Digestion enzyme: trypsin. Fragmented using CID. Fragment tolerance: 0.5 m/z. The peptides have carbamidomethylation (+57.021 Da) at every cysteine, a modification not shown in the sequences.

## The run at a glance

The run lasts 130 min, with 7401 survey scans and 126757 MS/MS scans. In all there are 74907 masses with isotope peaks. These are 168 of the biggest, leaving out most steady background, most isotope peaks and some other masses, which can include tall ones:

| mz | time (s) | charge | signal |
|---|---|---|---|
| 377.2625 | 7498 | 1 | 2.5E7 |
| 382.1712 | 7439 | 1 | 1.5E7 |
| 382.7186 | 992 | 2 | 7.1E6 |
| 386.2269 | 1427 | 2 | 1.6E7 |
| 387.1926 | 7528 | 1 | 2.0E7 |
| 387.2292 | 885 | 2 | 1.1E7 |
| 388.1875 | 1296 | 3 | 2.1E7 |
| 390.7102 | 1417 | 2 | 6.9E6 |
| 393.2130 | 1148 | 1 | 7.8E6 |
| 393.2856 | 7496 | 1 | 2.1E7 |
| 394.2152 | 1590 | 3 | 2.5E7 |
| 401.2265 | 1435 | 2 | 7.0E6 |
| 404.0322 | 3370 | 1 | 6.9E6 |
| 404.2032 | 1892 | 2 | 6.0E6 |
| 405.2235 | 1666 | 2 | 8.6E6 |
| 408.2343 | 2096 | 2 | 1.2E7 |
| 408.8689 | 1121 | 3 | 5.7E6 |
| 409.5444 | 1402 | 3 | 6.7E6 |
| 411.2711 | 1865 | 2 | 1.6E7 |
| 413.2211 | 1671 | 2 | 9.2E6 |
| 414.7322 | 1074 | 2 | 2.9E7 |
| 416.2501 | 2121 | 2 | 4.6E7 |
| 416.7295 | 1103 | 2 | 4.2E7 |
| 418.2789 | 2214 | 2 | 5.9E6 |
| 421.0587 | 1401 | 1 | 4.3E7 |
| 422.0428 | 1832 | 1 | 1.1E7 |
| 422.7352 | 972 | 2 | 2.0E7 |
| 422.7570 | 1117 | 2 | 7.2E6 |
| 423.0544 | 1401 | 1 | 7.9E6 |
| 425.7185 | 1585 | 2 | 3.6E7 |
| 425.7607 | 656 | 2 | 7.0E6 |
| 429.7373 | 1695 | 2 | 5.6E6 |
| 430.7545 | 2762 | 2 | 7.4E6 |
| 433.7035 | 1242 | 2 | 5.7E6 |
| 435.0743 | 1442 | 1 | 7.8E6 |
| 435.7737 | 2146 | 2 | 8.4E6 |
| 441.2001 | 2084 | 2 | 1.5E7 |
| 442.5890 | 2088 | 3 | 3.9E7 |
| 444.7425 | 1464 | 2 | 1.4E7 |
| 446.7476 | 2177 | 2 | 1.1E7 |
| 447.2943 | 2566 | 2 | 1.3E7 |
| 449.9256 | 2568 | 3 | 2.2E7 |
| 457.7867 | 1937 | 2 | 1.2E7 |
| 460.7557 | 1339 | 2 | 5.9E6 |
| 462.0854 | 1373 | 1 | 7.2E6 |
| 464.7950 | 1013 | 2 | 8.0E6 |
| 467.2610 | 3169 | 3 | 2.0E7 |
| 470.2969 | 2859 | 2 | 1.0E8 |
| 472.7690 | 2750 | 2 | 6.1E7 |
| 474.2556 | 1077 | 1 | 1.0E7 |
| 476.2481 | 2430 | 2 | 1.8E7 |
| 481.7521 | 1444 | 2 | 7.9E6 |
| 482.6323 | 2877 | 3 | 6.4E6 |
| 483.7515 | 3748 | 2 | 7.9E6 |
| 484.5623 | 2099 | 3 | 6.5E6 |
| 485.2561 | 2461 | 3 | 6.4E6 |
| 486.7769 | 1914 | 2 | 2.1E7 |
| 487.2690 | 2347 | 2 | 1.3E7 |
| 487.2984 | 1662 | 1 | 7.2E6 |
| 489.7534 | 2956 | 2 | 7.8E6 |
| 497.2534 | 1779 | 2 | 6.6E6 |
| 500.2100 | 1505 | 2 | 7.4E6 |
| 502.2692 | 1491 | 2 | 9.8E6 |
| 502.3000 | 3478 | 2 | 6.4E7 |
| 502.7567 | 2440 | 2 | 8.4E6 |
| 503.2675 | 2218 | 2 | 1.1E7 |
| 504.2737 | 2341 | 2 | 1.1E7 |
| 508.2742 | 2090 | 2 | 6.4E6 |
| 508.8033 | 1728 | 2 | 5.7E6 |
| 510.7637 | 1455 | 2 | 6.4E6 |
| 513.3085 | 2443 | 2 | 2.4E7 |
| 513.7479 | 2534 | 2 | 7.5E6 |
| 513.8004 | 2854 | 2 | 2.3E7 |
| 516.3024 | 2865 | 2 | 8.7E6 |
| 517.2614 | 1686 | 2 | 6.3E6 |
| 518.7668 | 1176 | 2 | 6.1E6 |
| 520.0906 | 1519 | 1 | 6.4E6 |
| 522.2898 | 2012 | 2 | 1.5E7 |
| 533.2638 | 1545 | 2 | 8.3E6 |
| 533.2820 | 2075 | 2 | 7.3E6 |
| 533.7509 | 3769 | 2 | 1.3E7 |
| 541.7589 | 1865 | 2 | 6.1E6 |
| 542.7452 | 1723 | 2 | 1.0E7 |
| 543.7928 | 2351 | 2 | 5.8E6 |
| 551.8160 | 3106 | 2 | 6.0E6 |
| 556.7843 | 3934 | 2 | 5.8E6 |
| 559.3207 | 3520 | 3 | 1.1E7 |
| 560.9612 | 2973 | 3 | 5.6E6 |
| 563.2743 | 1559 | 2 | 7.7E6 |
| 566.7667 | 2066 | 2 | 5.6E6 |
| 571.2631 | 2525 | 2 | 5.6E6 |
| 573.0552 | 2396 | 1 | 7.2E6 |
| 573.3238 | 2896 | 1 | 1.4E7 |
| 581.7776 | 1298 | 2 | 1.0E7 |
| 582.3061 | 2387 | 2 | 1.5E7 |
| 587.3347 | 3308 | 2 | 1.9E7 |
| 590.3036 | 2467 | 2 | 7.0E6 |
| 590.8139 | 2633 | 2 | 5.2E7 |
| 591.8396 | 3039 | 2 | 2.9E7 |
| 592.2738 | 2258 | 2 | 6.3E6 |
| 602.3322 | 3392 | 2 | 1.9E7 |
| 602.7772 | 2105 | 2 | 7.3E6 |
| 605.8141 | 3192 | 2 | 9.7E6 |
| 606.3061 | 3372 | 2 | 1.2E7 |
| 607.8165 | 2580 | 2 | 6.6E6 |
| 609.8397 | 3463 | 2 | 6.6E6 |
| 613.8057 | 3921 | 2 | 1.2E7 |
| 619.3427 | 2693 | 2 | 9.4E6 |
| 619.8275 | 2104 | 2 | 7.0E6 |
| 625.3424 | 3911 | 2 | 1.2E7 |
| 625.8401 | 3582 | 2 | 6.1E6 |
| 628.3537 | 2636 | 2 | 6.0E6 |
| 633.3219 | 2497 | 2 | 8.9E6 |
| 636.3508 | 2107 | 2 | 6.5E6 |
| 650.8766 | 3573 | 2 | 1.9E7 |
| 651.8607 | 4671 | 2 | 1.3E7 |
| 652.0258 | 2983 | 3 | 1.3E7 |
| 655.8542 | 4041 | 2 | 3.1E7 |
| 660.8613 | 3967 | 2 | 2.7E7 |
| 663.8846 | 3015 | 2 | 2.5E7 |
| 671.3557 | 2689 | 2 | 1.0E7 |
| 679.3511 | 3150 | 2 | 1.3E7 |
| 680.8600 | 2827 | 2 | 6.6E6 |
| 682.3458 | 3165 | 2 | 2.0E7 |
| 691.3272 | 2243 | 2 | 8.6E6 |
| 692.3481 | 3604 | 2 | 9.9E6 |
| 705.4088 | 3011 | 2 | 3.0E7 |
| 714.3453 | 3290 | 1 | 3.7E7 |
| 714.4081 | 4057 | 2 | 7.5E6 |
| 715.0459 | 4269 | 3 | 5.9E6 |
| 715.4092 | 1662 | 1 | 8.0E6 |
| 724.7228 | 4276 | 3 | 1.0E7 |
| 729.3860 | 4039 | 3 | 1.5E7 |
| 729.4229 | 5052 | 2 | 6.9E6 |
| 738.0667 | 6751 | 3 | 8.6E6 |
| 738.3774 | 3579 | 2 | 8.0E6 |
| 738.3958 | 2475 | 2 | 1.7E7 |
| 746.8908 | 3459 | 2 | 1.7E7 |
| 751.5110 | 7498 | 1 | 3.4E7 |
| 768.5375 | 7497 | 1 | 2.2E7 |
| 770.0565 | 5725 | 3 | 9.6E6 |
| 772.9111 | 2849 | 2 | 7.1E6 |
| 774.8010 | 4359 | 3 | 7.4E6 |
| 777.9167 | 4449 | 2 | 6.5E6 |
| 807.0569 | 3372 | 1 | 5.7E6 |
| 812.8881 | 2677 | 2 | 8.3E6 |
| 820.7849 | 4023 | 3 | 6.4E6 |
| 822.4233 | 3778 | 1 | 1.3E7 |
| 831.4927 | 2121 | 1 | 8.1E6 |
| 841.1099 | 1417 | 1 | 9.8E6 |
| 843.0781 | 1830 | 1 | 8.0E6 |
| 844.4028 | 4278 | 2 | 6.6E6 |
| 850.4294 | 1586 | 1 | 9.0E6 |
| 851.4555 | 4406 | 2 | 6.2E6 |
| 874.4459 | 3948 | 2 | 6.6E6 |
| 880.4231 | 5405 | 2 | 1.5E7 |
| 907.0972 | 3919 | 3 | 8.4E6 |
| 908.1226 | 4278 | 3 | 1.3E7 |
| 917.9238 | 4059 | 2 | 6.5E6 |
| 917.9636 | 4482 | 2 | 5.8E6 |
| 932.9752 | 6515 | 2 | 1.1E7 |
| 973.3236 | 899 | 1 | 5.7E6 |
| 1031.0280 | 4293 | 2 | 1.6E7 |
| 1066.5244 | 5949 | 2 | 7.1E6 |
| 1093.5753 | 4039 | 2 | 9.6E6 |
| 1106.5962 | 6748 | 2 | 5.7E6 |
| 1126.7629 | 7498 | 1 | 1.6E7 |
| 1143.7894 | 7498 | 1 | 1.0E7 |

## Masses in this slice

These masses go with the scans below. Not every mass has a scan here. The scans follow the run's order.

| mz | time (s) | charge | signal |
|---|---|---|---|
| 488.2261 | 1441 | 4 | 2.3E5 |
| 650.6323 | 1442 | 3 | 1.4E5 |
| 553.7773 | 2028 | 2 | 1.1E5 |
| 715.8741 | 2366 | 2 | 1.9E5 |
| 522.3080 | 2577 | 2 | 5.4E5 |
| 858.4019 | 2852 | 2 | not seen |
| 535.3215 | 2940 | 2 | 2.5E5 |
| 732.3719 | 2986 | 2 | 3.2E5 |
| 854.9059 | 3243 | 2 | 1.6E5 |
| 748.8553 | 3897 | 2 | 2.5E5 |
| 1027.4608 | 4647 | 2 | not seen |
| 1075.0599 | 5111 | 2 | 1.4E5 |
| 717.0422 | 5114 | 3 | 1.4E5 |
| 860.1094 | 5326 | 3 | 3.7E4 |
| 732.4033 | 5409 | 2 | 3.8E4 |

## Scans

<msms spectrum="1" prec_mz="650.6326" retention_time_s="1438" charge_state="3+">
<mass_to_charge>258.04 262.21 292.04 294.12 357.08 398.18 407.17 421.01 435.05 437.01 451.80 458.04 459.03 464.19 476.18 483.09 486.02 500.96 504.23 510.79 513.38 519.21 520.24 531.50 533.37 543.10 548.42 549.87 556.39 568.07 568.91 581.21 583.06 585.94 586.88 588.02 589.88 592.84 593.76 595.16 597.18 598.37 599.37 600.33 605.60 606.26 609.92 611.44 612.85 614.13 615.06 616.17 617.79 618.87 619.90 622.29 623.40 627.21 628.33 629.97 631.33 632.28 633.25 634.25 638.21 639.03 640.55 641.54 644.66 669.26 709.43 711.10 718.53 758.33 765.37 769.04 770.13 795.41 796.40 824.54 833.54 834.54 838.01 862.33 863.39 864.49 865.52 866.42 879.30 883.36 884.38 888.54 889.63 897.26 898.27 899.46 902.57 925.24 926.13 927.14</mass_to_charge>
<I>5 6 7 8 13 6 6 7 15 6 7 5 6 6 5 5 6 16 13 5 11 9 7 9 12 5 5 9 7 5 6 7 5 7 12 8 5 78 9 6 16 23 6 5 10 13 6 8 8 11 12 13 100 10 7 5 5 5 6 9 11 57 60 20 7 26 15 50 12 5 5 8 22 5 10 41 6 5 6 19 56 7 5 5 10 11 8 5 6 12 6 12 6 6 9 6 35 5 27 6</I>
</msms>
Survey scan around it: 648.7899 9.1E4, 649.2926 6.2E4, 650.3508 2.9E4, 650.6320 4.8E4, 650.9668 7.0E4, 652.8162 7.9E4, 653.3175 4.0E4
Best hit: VGQETHDASTEFDRTEK
Estimated probability: 95%
Assignments:
533.37,y4
795.41,y6
513.38,y8(2+)
718.53,y12(2+)
769.04,y13(2+)
833.54,y14(2+)
926.13,y16(2+)
617.79,y16(3+)
902.57,b16(2+)
631.33,y5-NH3
644.66,precursor-H2O(3+)

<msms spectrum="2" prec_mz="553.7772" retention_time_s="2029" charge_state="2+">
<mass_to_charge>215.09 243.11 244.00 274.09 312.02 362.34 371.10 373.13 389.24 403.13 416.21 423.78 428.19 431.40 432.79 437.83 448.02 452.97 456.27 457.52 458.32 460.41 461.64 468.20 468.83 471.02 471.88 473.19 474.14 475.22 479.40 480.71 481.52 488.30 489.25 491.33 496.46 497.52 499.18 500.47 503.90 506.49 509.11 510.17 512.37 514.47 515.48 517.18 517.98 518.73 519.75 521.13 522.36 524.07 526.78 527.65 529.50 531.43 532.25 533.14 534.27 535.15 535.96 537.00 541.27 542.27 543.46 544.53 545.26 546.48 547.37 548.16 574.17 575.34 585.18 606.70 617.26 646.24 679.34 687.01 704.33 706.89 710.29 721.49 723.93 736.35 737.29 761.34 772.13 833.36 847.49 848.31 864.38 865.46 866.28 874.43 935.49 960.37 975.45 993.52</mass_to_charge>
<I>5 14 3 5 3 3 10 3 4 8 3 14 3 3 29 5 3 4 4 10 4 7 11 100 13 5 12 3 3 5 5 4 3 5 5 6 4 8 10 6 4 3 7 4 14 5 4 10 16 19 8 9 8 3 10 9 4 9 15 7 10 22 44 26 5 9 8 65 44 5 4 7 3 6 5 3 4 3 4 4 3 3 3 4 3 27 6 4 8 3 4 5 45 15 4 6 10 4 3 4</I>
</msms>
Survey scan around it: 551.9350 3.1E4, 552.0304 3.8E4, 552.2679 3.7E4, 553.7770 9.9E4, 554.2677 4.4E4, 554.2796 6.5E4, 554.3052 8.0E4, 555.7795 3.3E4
Best hit: IEQGFEEVR
Estimated probability: 99%
Assignments:
274.09,y2
403.13,y3
532.25,y4
679.34,y5
736.35,y6
864.38,y7
432.79,y7(2+)
993.52,y8
243.11,b2
371.10,b3
428.19,b4
575.34,b5
704.33,b6
833.36,b7
975.45,y8-H2O
215.09,a2
544.53,precursor-H2O(2+)
533.14,y4 iso1
737.29,y6 iso1
865.46,y7 iso1

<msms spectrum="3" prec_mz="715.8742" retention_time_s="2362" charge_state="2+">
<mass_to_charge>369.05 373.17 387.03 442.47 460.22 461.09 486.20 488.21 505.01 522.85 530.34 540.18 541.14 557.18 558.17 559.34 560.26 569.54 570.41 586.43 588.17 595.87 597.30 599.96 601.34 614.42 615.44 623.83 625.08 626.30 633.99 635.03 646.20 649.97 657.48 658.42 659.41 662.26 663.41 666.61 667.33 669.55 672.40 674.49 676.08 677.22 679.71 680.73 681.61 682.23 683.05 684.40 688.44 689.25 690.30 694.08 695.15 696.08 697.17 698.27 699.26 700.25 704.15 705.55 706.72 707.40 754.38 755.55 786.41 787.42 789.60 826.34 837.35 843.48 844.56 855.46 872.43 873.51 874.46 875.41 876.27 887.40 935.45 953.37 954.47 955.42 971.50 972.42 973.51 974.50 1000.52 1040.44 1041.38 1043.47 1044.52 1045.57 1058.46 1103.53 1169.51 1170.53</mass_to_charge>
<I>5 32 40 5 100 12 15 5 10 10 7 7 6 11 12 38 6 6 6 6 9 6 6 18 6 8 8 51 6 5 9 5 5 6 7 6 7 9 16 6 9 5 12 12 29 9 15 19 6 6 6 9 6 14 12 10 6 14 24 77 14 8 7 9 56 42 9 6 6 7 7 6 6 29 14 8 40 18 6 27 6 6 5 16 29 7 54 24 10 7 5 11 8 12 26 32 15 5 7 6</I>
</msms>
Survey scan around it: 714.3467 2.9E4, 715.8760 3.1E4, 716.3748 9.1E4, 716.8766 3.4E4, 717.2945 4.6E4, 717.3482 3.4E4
Best hit: LASGMQGNLVSPTR
Estimated probability: 99%
Assignments:
373.17,y3
559.34,y5
672.40,y6
786.41,y7
843.48,y8
971.50,y9
623.83,y12(2+)
588.17,b6
872.43,b9
1058.46,b11
855.46,b9-NH3
1040.44,b11-H2O
460.22,y4 or b5
954.47,b10-NH3 or y9-NH3
706.72,precursor-H2O(2+)
844.56,y8 iso1
873.51,b9 iso1
972.42,y9 iso1
1041.38,b11-H2O iso1

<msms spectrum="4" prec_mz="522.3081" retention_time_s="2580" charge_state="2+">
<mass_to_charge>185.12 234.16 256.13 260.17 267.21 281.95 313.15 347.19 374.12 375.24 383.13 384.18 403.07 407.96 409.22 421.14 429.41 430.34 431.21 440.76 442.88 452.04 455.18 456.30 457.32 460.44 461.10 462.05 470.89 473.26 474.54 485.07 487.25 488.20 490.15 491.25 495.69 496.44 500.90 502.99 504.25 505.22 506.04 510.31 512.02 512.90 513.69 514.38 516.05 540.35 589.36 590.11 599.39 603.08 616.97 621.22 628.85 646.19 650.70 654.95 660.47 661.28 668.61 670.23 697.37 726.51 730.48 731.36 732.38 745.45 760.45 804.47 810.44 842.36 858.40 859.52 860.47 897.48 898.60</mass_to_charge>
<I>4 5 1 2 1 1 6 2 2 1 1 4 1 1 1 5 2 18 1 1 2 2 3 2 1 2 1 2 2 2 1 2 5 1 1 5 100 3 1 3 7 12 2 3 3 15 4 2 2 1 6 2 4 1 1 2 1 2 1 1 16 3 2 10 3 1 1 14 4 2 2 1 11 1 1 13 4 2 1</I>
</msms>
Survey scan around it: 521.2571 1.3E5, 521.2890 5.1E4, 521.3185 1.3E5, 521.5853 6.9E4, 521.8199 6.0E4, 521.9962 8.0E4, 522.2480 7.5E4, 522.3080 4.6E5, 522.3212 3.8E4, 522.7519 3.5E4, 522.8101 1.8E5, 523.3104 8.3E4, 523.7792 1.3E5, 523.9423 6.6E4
Best hit: ALQAAEILSK
Estimated probability: 99%
Assignments:
234.16,y2
460.44,y4
589.36,y5
660.47,y6
731.36,y7
859.52,y8
430.34,y8(2+)
185.12,b2
313.15,b3
384.18,b4
455.18,b5
697.37,b7
810.44,b8
897.48,b9
661.28,y6 iso1
732.38,y7 iso1
860.47,y8 iso1
898.60,b9 iso1

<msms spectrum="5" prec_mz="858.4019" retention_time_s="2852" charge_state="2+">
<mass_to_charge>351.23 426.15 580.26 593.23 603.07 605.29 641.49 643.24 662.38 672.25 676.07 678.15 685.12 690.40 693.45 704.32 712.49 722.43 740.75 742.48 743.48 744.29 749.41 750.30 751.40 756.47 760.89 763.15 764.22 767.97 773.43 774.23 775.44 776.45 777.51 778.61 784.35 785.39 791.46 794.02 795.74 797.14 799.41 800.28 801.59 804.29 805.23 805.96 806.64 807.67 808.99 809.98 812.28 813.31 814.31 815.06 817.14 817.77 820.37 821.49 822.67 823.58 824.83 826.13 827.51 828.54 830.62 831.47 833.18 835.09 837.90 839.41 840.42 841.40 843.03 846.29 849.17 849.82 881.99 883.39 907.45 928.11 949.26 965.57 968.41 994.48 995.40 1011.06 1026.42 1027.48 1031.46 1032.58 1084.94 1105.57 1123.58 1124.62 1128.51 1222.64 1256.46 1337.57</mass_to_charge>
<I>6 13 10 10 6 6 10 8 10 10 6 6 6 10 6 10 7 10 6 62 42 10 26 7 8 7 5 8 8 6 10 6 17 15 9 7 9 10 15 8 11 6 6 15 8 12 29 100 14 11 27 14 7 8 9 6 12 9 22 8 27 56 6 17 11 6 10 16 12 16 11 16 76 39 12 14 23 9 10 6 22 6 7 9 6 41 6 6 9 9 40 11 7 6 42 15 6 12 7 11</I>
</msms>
Best hit: ASGYDVESSASSDSILK
Estimated probability: 99%
Assignments:
662.38,y6
749.41,y7
820.37,y8
907.45,y9
994.48,y10
1123.58,y11
1222.64,y12
1337.57,y13
593.23,b6
722.43,b7
1256.46,b13
1105.57,y11-H2O
704.32,b7-H2O
351.23,a4
1026.42,a11
750.30,y7 iso1
821.49,y8 iso1
995.40,y10 iso1
1124.62,y11 iso1

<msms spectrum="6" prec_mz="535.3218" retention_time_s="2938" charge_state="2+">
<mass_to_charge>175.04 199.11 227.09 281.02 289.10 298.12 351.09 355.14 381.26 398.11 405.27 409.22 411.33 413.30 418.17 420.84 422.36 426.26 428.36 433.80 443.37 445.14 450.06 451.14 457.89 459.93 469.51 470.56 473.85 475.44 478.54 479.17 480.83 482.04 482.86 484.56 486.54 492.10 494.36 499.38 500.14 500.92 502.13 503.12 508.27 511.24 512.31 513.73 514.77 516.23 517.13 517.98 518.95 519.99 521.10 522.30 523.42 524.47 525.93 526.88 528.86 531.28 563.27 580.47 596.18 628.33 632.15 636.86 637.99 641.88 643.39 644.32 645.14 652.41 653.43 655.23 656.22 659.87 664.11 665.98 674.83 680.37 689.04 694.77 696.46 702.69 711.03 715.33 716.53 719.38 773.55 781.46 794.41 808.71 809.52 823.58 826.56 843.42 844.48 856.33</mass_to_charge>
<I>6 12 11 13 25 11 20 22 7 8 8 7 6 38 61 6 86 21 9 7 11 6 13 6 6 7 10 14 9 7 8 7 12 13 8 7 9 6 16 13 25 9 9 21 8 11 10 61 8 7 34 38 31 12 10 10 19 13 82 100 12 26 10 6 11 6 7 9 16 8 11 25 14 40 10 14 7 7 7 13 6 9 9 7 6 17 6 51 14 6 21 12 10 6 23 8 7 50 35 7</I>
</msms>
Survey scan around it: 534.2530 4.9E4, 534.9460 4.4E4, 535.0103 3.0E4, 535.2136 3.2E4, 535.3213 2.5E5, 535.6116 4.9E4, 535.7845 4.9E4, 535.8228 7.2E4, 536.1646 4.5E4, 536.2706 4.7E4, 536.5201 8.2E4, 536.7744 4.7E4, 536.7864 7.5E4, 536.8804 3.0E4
Best hit: LLQALIENR
Estimated probability: 99%
Assignments:
175.04,y1
289.10,y2
418.17,y3
531.28,y4
644.32,y5
715.33,y6
843.42,y7
422.36,y7(2+)
227.09,b2
355.14,b3
426.26,b4
652.41,b6
781.46,b7
409.22,b4-NH3
522.30,b5-NH3
199.11,a2
525.93,precursor-H2O(2+)
645.14,y5 iso1
653.43,b6 iso1
716.53,y6 iso1
844.48,y7 iso1

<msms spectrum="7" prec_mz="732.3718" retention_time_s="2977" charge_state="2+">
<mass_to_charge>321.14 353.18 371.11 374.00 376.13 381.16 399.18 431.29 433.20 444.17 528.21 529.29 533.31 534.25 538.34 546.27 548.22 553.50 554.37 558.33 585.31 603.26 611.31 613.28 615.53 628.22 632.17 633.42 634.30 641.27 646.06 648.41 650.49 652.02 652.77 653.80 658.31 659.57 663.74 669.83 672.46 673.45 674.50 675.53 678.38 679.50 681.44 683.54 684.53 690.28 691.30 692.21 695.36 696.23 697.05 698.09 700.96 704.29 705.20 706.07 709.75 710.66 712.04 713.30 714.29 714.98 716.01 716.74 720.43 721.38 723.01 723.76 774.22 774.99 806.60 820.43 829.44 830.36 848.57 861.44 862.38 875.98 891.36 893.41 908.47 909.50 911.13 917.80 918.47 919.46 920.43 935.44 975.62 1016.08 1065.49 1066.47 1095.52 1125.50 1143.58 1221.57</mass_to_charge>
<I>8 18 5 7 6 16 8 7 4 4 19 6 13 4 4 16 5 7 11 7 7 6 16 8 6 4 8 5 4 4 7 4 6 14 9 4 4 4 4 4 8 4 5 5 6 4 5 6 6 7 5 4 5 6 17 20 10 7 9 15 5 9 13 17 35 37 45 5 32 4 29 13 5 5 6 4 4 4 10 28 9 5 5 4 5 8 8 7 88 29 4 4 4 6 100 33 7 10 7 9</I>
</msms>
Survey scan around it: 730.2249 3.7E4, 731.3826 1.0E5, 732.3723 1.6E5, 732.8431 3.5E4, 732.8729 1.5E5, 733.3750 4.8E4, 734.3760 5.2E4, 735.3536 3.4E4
Best hit: EIGVFGPSENISSK
Estimated probability: 90%
Assignments:
321.14,y3
548.22,y5
861.44,y8
918.47,y9
1065.49,y10
533.31,y10(2+)
1221.57,y12
611.31,y12(2+)
399.18,b4
546.27,b5
603.26,b6
1143.58,b11
381.16,b4-H2O
528.21,b5-H2O
585.31,b6-H2O
1125.50,b11-H2O
529.29,b5-H2O iso1
862.38,y8 iso1
919.46,y9 iso1
1066.47,y10 iso1

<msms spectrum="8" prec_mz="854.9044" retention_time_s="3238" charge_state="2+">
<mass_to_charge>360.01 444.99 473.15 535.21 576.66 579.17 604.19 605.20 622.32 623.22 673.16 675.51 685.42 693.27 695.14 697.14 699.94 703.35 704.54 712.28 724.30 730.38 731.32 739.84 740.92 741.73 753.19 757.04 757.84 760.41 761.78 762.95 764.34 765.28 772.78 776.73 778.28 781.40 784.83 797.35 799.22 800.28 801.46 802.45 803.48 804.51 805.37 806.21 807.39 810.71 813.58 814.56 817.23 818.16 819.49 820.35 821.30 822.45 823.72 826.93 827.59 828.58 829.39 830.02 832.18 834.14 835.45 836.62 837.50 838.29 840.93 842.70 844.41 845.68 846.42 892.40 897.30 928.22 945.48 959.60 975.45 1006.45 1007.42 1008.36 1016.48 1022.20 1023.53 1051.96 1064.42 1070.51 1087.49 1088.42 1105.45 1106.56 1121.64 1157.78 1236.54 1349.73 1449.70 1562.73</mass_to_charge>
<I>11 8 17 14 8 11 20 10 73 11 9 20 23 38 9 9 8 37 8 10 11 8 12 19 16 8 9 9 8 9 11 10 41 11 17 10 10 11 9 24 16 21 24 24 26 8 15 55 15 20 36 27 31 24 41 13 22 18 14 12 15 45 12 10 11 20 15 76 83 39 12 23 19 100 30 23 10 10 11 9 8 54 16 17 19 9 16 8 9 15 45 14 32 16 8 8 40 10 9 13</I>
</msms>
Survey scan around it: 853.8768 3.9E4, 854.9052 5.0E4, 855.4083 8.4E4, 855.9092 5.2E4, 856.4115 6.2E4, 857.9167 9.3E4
Best hit: MVEIMVNQAASCDLK
Estimated probability: 99%
Assignments:
535.21,y4
622.32,y5
693.27,y6
764.34,y7
892.40,y8
1006.45,y9
1105.45,y10
1236.54,y11
1349.73,y12
675.51,y12(2+)
739.84,y13(2+)
360.01,b3
473.15,b4
604.19,b5
703.35,b6
817.23,b7
945.48,b8
1016.48,b9
1087.49,b10
1449.70,b13
1562.73,b14
685.42,b6-H2O
1070.51,b10-NH3
845.68,precursor-H2O(2+)
623.22,y5 iso1
704.54,b6 iso1
765.28,y7 iso1
1007.42,y9 iso1
1088.42,b10 iso1
1106.56,y10 iso1

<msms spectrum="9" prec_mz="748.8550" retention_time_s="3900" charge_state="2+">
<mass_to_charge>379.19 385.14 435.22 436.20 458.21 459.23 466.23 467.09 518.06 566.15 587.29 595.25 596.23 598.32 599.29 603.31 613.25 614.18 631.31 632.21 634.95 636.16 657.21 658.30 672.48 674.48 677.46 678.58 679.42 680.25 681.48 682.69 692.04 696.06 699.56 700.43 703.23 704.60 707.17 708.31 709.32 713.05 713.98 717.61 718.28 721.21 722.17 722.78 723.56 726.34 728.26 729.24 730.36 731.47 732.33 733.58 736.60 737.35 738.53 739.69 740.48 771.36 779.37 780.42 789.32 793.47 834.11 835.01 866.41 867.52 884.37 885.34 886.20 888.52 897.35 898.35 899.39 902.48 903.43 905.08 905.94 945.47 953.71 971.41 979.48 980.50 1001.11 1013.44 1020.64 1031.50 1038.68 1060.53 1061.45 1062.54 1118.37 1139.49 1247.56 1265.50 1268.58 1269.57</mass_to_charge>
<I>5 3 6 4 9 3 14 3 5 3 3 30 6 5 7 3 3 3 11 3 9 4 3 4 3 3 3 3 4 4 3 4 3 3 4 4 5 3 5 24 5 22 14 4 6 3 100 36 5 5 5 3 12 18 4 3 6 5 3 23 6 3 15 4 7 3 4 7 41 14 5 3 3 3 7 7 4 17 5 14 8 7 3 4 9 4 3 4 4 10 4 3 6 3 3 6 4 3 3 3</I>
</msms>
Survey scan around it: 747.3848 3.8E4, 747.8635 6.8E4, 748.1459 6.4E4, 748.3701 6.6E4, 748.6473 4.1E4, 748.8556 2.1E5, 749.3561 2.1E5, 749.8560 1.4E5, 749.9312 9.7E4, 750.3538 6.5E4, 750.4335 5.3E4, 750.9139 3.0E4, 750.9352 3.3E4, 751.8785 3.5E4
Best hit: LDECLSAIESFGR
Estimated probability: 99%
Assignments:
379.19,y3
466.23,y4
595.25,y5
708.31,y6
779.37,y7
866.41,y8
979.48,y9
1139.49,y10
1268.58,y11
634.95,y11(2+)
631.31,b5
718.28,b6
789.32,b7
902.48,b8
1031.50,b9
1265.50,b11
613.25,b5-H2O
771.36,b7-H2O
884.37,b8-H2O
1013.44,b9-H2O
1247.56,b11-H2O
603.31,a5
739.69,precursor-H2O(2+)
467.09,y4 iso1
596.23,y5 iso1
632.21,b5 iso1
709.32,y6 iso1
780.42,y7 iso1
867.52,y8 iso1
885.34,b8-H2O iso1
903.43,b8 iso1
980.50,y9 iso1
1269.57,y11 iso1

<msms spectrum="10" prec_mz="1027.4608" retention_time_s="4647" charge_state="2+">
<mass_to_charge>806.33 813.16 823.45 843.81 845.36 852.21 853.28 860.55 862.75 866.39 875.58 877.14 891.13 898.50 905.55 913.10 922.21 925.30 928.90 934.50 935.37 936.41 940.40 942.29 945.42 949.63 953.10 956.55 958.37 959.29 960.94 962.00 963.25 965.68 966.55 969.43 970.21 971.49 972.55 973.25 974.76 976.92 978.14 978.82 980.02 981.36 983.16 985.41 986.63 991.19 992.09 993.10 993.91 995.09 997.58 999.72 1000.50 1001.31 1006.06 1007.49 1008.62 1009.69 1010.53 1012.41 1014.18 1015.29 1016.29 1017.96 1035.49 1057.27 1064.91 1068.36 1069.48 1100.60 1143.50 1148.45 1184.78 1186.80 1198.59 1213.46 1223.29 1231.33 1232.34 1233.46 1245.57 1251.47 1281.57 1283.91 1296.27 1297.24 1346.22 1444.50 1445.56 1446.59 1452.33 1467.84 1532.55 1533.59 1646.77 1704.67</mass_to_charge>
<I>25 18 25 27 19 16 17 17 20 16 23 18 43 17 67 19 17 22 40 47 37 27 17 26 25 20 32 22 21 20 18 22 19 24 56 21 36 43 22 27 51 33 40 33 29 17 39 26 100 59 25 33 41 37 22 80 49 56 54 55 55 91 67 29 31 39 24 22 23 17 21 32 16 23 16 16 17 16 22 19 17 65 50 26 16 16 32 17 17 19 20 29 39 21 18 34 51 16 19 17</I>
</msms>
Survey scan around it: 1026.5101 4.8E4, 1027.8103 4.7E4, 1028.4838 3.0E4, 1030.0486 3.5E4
Best hit: YWIFNVYSETDDICTK
Estimated probability: 90%
Assignments:
852.21,y7
981.36,y8
1068.36,y9
1231.33,y10
1444.50,y12
1704.67,y14
823.45,b6
986.63,b7
1646.77,b13
806.33,b6-NH3
969.43,b7-NH3
1069.48,y9 iso1
1232.34,y10 iso1

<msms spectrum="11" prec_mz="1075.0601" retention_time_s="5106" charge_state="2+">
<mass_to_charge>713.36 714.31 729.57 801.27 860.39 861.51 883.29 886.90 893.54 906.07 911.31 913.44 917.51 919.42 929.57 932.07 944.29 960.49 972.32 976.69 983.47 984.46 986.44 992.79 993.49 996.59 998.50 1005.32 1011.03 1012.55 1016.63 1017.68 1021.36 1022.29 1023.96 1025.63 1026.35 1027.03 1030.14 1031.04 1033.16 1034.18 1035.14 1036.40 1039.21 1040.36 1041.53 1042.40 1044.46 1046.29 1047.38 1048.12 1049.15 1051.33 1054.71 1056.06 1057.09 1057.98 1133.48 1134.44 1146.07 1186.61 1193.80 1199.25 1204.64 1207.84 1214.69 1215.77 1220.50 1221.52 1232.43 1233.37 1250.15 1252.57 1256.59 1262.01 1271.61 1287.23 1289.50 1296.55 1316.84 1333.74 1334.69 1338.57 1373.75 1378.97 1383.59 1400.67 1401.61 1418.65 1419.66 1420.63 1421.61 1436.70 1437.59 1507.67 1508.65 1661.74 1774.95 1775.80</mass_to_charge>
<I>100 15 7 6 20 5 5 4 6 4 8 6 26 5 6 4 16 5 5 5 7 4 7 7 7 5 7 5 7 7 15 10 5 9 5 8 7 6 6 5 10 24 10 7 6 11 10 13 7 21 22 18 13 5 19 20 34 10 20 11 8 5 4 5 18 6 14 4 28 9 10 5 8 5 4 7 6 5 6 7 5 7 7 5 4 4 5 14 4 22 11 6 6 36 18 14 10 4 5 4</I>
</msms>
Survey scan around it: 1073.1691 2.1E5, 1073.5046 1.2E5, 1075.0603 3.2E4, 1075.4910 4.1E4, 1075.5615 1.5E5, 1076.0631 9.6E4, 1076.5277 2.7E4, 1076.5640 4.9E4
Best hit: GALTSLVSSLSSEGFPQLAER
Estimated probability: 99%
Assignments:
713.36,y6
860.39,y7
917.51,y8
1133.48,y10
1220.50,y11
1507.67,y14
929.57,b10
1016.63,b11
1232.43,b13
1436.70,b15
1661.74,b17
1774.95,b18
998.50,b11-H2O
1271.61,b14-H2O
1418.65,b15-H2O
714.31,y6 iso1
861.51,y7 iso1
1017.68,b11 iso1
1134.44,y10 iso1
1221.52,y11 iso1
1233.37,b13 iso1
1419.66,b15-H2O iso1
1437.59,b15 iso1
1508.65,y14 iso1
1775.80,b18 iso1

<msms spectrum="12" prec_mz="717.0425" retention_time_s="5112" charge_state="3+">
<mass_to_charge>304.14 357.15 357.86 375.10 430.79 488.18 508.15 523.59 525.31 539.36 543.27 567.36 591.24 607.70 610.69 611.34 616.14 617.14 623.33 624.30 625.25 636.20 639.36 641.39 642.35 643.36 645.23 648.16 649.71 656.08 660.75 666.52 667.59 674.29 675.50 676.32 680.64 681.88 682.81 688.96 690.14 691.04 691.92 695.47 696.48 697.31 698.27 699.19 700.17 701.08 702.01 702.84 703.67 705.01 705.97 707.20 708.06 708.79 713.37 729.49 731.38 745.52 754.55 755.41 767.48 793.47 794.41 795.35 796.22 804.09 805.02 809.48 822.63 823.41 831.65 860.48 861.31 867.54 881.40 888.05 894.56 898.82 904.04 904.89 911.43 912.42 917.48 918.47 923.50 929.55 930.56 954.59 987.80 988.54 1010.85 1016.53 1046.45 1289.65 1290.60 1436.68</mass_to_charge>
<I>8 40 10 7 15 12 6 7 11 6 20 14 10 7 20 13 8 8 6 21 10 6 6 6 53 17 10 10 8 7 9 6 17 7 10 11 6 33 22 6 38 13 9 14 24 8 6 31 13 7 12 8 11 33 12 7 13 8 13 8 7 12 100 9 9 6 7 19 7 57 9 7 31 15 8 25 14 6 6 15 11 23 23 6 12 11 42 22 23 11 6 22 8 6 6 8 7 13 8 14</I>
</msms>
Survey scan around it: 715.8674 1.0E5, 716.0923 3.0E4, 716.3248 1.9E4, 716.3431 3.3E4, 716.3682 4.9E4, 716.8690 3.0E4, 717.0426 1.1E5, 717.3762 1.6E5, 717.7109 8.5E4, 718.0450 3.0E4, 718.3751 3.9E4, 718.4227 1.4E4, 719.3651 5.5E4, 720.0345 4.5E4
The same neutral mass as scan 11, at another charge and at about the same time. The peaks in common include scan 11's b10, b11, b15, y6 and y8.
Best hit: GALTSLVSSLSSEGFPQLAER
Estimated probability: 99%
Assignments:
304.14,y2
375.10,y3
488.18,y4
713.37,y6
430.79,y7(2+)
917.48,y8
567.36,y10(2+)
610.69,y11(2+)
667.59,y12(2+)
754.55,y14(2+)
804.09,y15(2+)
904.04,y17(2+)
954.59,y18(2+)
543.27,b6
642.35,b7
729.49,b8
929.55,b10
1016.53,b11
1289.65,b14
645.23,b14(2+)
1436.68,b15
767.48,b16(2+)
831.65,b17(2+)
888.05,b18(2+)
923.50,b19(2+)
702.01,y13-H2O(2+)
745.52,y14-H2O(2+)
525.31,b6-H2O
624.30,b7-H2O
822.63,b17-H2O(2+)
357.15,y6(2+) or y3-H2O
860.48,y7 or y16(2+)
625.25,b7-H2O iso1
643.36,b7 iso1
918.47,y8 iso1
930.56,b10 iso1
1290.60,b14 iso1

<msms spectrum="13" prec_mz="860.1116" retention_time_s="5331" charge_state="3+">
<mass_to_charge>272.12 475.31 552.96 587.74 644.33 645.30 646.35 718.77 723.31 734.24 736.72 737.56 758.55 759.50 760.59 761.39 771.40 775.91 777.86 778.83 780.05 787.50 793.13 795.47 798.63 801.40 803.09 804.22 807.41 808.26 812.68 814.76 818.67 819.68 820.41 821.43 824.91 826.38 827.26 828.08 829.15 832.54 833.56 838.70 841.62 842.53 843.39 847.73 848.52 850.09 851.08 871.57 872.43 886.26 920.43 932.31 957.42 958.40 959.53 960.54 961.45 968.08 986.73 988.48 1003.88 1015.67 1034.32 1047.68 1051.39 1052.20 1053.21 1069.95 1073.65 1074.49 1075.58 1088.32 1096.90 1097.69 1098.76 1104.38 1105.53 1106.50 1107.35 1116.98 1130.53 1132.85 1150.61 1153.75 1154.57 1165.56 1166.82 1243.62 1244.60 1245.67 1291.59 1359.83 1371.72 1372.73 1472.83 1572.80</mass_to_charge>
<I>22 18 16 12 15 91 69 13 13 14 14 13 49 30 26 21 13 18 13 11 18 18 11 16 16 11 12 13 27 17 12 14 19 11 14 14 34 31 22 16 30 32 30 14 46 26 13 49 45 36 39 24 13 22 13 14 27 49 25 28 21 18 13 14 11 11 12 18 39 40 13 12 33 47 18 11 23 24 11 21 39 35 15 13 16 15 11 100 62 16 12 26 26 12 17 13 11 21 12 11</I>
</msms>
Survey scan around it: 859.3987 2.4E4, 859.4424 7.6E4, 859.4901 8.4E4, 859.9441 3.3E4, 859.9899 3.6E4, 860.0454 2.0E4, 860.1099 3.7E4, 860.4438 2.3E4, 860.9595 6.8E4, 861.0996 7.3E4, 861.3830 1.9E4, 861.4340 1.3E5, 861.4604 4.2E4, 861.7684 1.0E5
Best hit: AGTLNGLSSQEQIQMVLYCVLPR selected as M+1
Estimated probability: 85%
Other possibilities: something unlisted (15%)
Assignments:
272.12,y2
644.33,y5
807.41,y6
920.43,y7
1150.61,y9
824.91,y13(2+)
801.40,b9
780.05,b15(2+)
829.15,b16(2+)
886.26,b17(2+)
1047.68,b19(2+)
1153.75,b21(2+)
958.40,b18-H2O(2+)
808.26,y6 iso1

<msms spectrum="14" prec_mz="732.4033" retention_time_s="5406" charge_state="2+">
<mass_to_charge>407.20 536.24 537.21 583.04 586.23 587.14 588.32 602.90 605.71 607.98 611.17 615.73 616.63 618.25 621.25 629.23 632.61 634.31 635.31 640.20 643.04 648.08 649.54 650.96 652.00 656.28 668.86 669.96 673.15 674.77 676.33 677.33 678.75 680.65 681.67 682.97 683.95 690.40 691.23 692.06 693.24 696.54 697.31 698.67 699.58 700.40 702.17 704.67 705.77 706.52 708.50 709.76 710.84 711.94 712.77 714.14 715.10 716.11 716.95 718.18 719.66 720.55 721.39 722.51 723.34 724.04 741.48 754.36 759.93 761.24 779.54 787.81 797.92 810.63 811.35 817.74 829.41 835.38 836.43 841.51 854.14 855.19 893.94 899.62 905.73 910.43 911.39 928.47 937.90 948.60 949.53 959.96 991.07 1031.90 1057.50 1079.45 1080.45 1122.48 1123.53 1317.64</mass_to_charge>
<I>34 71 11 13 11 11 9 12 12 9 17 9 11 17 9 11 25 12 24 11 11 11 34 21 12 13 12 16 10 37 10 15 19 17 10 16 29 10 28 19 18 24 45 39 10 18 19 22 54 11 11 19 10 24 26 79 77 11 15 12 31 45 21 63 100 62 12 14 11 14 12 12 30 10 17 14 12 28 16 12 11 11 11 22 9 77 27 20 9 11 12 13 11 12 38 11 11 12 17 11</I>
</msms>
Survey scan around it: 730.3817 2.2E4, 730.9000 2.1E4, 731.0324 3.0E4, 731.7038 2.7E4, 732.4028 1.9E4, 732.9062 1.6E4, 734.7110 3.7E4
Best hit: DLISSLLSVEPYK
Estimated probability: 99%
Assignments:
407.20,y3
536.24,y4
635.31,y5
722.51,y6
835.38,y7
948.60,y8
1122.48,y10
674.77,y12(2+)
629.23,b6
829.41,b8
928.47,b9
1057.50,b10
1317.64,b12
618.25,y5-NH3 or y11(2+)
723.34,precursor-H2O(2+)
537.21,y4 iso1
836.43,y7 iso1

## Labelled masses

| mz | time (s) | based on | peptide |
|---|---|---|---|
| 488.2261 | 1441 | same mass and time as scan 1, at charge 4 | VGQETHDASTEFDRTEK |
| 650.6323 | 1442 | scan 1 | VGQETHDASTEFDRTEK |
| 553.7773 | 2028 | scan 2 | IEQGFEEVR |
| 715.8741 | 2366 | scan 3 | LASGMQGNLVSPTR |
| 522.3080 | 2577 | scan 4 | ALQAAEILSK |
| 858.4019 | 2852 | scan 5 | ASGYDVESSASSDSILK |
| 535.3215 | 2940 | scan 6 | LLQALIENR |
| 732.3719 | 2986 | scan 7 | EIGVFGPSENISSK |
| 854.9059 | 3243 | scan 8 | MVEIMVNQAASCDLK |
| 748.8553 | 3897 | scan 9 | LDECLSAIESFGR |
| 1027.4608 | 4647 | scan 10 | YWIFNVYSETDDICTK |
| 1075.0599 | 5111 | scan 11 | GALTSLVSSLSSEGFPQLAER |
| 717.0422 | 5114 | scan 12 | GALTSLVSSLSSEGFPQLAER |
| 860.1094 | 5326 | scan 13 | AGTLNGLSSQEQIQMVLYCVLPR selected as M+1 |
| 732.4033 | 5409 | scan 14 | DLISSLLSVEPYK |